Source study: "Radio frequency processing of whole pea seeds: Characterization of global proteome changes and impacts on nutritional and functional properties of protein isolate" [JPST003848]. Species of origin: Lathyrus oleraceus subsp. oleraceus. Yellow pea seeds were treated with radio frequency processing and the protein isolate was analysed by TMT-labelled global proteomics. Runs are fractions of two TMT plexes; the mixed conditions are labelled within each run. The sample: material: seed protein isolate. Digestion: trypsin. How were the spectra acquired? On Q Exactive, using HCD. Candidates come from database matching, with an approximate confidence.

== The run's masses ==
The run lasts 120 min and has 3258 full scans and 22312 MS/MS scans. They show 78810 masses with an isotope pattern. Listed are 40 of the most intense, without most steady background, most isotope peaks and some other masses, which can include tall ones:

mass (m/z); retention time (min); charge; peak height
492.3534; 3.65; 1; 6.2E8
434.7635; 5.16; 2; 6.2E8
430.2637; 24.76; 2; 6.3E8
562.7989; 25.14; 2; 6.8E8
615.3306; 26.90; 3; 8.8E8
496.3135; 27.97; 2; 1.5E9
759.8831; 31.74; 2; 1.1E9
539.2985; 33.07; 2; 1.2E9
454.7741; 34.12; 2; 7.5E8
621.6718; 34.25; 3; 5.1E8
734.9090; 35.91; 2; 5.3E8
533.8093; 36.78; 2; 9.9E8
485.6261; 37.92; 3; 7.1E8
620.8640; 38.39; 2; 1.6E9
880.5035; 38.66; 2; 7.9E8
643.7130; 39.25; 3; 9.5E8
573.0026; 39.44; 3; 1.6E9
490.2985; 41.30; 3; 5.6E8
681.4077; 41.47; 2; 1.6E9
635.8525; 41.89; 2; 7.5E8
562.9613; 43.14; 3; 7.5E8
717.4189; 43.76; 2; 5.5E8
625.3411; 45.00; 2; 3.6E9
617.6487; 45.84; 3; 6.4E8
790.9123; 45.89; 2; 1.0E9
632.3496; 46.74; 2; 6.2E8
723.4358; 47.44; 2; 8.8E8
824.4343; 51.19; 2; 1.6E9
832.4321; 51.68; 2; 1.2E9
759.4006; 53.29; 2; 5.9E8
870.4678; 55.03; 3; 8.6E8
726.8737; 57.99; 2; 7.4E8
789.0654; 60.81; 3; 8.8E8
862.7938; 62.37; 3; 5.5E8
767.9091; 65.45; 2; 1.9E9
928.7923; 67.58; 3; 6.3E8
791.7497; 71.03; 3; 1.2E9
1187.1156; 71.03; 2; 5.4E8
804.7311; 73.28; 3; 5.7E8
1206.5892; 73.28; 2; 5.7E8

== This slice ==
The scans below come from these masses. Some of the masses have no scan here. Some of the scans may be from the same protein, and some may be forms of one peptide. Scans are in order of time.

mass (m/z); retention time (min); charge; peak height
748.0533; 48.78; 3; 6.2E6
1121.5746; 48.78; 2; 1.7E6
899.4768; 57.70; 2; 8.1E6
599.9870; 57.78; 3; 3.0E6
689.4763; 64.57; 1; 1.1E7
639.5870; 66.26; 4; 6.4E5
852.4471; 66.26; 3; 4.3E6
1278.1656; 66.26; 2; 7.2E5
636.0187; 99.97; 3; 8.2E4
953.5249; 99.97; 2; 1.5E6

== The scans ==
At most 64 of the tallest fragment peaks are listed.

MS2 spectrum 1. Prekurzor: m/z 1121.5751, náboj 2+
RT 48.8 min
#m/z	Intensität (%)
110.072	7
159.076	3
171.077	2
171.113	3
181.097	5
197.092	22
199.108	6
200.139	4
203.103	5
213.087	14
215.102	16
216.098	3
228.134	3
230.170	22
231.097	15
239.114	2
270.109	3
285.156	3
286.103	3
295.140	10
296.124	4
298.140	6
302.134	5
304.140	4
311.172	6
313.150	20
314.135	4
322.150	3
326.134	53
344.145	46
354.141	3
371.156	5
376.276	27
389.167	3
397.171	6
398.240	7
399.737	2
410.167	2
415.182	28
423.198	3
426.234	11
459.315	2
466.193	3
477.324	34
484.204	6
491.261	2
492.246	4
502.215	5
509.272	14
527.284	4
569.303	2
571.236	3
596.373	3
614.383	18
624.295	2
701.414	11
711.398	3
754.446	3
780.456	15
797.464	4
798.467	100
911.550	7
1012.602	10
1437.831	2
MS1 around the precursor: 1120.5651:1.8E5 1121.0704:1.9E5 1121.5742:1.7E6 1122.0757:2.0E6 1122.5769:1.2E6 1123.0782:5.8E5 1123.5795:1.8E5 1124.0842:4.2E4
Assignment: [+42.0106]-ATEASSTDPTNITIPSHTK[+229.1629] (confidence 99%)
Assigned peaks: 110.072: imm(H); 159.076: int(AS); 171.113: int(PT-CO); 181.097: int(PT-H2O); 197.092: b(2)-H2O+; 199.108: int(PT); 200.139: int(NI-CO); 203.103: int(TE-CO); 213.087: int(DP); 215.102: b(2)+; 216.098: int(TN); 228.134: int(NI); 230.170: tag ion; 231.097: int(TE); 239.114: int(HT); 295.140: int(PTN-H2O); 296.124: int(TDP-H2O); 302.134: int(TEA); 304.140: int(PSH-H2O); 313.150: int(PTN); 314.135: int(TDP); 322.150: int(PSH); 326.134: b(3)-H2O+; 344.145: b(3)+; 376.276: y(1)+; 389.167: int(TEAS); 397.171: b(4)-H2O+; 415.182: b(4)+; 423.198: int(PSHT); 426.234: int(PTNI); 459.315: y(2)-H2O+; 477.324: y(2)+; 484.204: b(5)-H2O+; 502.215: b(5)+; 527.284: int(PTNIT); 571.236: b(6)-H2O+; 596.373: y(3)-H2O+; 614.383: y(3)+; 701.414: y(4)+; 780.456: y(5)-H2O+; 798.467: y(5)+; 911.550: y(6)+; 1012.602: y(7)+; 1437.831: y(11)+

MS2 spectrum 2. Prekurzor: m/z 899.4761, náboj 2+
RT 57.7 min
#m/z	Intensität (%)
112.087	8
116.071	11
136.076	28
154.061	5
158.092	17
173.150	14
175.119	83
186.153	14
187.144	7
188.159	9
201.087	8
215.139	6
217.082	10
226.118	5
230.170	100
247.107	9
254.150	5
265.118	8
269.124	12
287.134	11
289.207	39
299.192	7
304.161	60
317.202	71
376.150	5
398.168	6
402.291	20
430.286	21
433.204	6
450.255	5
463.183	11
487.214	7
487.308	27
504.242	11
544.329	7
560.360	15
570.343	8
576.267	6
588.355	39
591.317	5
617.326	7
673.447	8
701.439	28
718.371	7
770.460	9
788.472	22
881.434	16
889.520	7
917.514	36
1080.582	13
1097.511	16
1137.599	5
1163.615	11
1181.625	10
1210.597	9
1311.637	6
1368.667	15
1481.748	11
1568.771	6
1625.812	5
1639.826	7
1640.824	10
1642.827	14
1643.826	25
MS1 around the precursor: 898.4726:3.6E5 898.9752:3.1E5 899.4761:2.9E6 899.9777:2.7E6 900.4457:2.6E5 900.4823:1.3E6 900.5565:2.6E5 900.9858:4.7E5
Assignment: [+229.1629]-SLGTLSEYTIAEER (confidence 99%)
Assigned peaks: 112.087: imm(R-NH3); 136.076: imm(Y); 158.092: y(1)-NH3+; 175.119: y(1)+; 187.144: int(TL-CO); 201.087: int(AE); 215.139: int(TL); 217.082: int(SE); 230.170: tag ion; 247.107: int(YT-H2O); 265.118: int(YT); 287.134: y(2)-NH3+; 289.207: a(1)+; 304.161: y(2)+; 317.202: b(1)+; 402.291: a(2)+; 430.286: b(2)+; 433.204: y(3)+; 487.214: y(4)-NH3+; 487.308: b(3)+; 504.242: y(4)+; 560.360: a(4)+; 570.343: b(4)-H2O+; 588.355: b(4)+; 617.326: y(5)+; 673.447: a(5)+; 701.439: b(5)+; 718.371: y(6)+; 770.460: b(6)-H2O+; 788.472: b(6)+; 881.434: y(7)+; 889.520: a(7)+; 917.514: b(7)+; 1080.582: b(8)+; 1097.511: y(9)+; 1163.615: b(9)-H2O+; 1181.625: b(9)+; 1210.597: y(10)+; 1311.637: y(11)+; 1368.667: y(12)+; 1481.748: y(13)+

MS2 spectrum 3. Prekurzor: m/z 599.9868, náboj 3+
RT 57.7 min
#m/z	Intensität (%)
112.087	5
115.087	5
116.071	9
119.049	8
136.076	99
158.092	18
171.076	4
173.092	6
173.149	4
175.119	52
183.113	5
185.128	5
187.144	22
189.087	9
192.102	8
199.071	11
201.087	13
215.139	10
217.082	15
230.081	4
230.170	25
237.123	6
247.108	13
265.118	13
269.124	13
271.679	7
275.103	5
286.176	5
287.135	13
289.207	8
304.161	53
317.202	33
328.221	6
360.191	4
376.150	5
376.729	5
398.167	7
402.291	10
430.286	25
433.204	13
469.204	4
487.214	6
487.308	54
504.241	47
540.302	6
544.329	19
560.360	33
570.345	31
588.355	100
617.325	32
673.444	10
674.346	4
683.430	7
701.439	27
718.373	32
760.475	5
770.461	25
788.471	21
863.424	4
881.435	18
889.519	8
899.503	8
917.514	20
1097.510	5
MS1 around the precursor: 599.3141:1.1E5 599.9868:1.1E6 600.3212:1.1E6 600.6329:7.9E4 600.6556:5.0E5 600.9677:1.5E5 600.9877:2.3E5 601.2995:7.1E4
The same neutral mass as scan 2, at another charge and at about the same time. The peaks in common include that scan's y(1)+, y(2)+, y(3)+, y(4)+, y(5)+, y(6)+, y(7)+ and y(9)+.
Assignment: [+229.1629]-SLGTLSEYTIAEER (confidence 99%)
Assigned peaks: 112.087: imm(R-NH3); 136.076: imm(Y); 158.092: y(1)-NH3+; 173.092: int(AE-CO); 175.119: y(1)+; 185.128: int(IA); 187.144: int(TL-CO); 189.087: int(SE-CO); 199.071: int(SE-H2O); 201.087: int(AE); 215.139: int(TL); 217.082: int(SE); 230.170: tag ion; 237.123: int(YT-CO); 247.108: int(YT-H2O); 265.118: int(YT); 286.176: int(TIA); 287.135: y(2)-NH3+; 289.207: a(1)+; 304.161: y(2)+; 317.202: b(1)+; 402.291: a(2)+; 430.286: b(2)+; 433.204: y(3)+; 487.214: y(4)-NH3+; 487.308: b(3)+; 504.241: y(4)+; 560.360: a(4)+; 570.345: b(4)-H2O+; 588.355: b(4)+; 617.325: y(5)+; 673.444: a(5)+; 683.430: b(5)-H2O+; 701.439: b(5)+; 718.373: y(6)+; 760.475: a(6)+; 770.461: b(6)-H2O+; 788.471: b(6)+; 863.424: y(7)-H2O+; 881.435: y(7)+; 889.519: a(7)+; 899.503: b(7)-H2O+; 917.514: b(7)+; 1097.510: y(9)+

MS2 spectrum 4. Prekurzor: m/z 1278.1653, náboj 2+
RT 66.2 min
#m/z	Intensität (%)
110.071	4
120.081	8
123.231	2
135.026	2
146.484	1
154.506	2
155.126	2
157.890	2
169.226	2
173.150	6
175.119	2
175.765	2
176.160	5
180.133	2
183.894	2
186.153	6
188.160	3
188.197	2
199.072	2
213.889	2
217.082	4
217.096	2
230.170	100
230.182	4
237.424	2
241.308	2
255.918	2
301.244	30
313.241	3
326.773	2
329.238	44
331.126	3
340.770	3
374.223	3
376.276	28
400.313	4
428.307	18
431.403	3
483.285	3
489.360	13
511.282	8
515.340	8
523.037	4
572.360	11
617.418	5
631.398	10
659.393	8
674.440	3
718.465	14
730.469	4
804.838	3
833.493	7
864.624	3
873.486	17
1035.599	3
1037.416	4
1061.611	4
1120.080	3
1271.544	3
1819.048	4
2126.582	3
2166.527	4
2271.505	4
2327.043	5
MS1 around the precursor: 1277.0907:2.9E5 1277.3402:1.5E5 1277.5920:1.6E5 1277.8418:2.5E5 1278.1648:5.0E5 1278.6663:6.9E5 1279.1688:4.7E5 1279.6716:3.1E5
Assignment: [+229.1629]-VVSGSVDQSDGSFLDDTQLK[+229.1629] (confidence 99%)
Assigned peaks: 120.081: imm(F); 199.072: int(DT-H2O); 217.082: int(DT); 230.170: tag ion; 301.244: a(1)+; 329.238: b(1)+; 331.126: int(DQS); 376.276: y(1)+; 400.313: a(2)+; 428.307: b(2)+; 489.360: y(2)+; 515.340: b(3)+; 572.360: b(4)+; 617.418: y(3)+; 631.398: a(5)+; 659.393: b(5)+; 718.465: y(4)+; 833.493: y(5)+; 873.486: b(7)+; 1061.611: y(7)+

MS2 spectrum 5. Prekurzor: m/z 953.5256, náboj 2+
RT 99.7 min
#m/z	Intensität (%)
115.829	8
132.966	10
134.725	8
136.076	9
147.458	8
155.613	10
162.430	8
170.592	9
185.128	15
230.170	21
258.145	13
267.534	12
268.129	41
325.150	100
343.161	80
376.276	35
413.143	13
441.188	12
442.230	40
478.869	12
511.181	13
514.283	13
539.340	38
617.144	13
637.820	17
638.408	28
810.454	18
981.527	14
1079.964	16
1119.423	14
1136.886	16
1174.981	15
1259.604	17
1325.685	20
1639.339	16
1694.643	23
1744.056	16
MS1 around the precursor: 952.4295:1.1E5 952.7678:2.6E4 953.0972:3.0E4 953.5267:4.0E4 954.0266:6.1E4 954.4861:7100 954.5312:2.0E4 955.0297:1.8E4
Assignment: [+42.0106]-AATGVLAEIIDGDVYK[+229.1629] (confidence 90%)
Assigned peaks: 136.076: imm(Y); 185.128: int(LA); 230.170: tag ion; 258.145: a(3)+; 268.129: b(3)-H2O+; 325.150: b(4)-H2O+; 343.161: b(4)+; 376.276: y(1)+; 442.230: b(5)+; 539.340: y(2)+; 638.408: y(3)+; 810.454: y(5)+

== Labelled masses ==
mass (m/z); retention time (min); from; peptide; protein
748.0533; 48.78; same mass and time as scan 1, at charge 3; [+42.0106]-ATEASSTDPTNITIPSHTK[+229.1629]; Enoyl reductase (ER) domain-containing protein (A0A9D5BI80)
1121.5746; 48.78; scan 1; [+42.0106]-ATEASSTDPTNITIPSHTK[+229.1629]; Enoyl reductase (ER) domain-containing protein (A0A9D5BI80)
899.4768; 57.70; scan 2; [+229.1629]-SLGTLSEYTIAEER; Enoyl reductase (ER) domain-containing protein (A0A9D5BI80)
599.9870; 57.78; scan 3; [+229.1629]-SLGTLSEYTIAEER; Enoyl reductase (ER) domain-containing protein (A0A9D5BI80)
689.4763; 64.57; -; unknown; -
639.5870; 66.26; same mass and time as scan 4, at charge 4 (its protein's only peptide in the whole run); [+229.1629]-VVSGSVDQSDGSFLDDTQLK[+229.1629]; Ferredoxin (A0A9D4VU09) (rests on one peptide)
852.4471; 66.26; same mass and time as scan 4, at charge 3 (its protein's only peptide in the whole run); [+229.1629]-VVSGSVDQSDGSFLDDTQLK[+229.1629]; Ferredoxin (A0A9D4VU09) (rests on one peptide)
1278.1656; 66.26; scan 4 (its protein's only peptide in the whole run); [+229.1629]-VVSGSVDQSDGSFLDDTQLK[+229.1629]; Ferredoxin (A0A9D4VU09) (rests on one peptide)
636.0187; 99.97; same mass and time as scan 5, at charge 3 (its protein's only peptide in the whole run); [+42.0106]-AATGVLAEIIDGDVYK[+229.1629]; GAPN (rests on one peptide)
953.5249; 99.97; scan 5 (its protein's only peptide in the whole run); [+42.0106]-AATGVLAEIIDGDVYK[+229.1629]; GAPN (rests on one peptide)

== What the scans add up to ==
- Scans 1, 2 and 3: 2 peptides of Enoyl reductase (ER) domain-containing protein (KIW84_012628, A0A9D5BI80). These scans cover residues 2-20 and 120-133 of its 328 residues.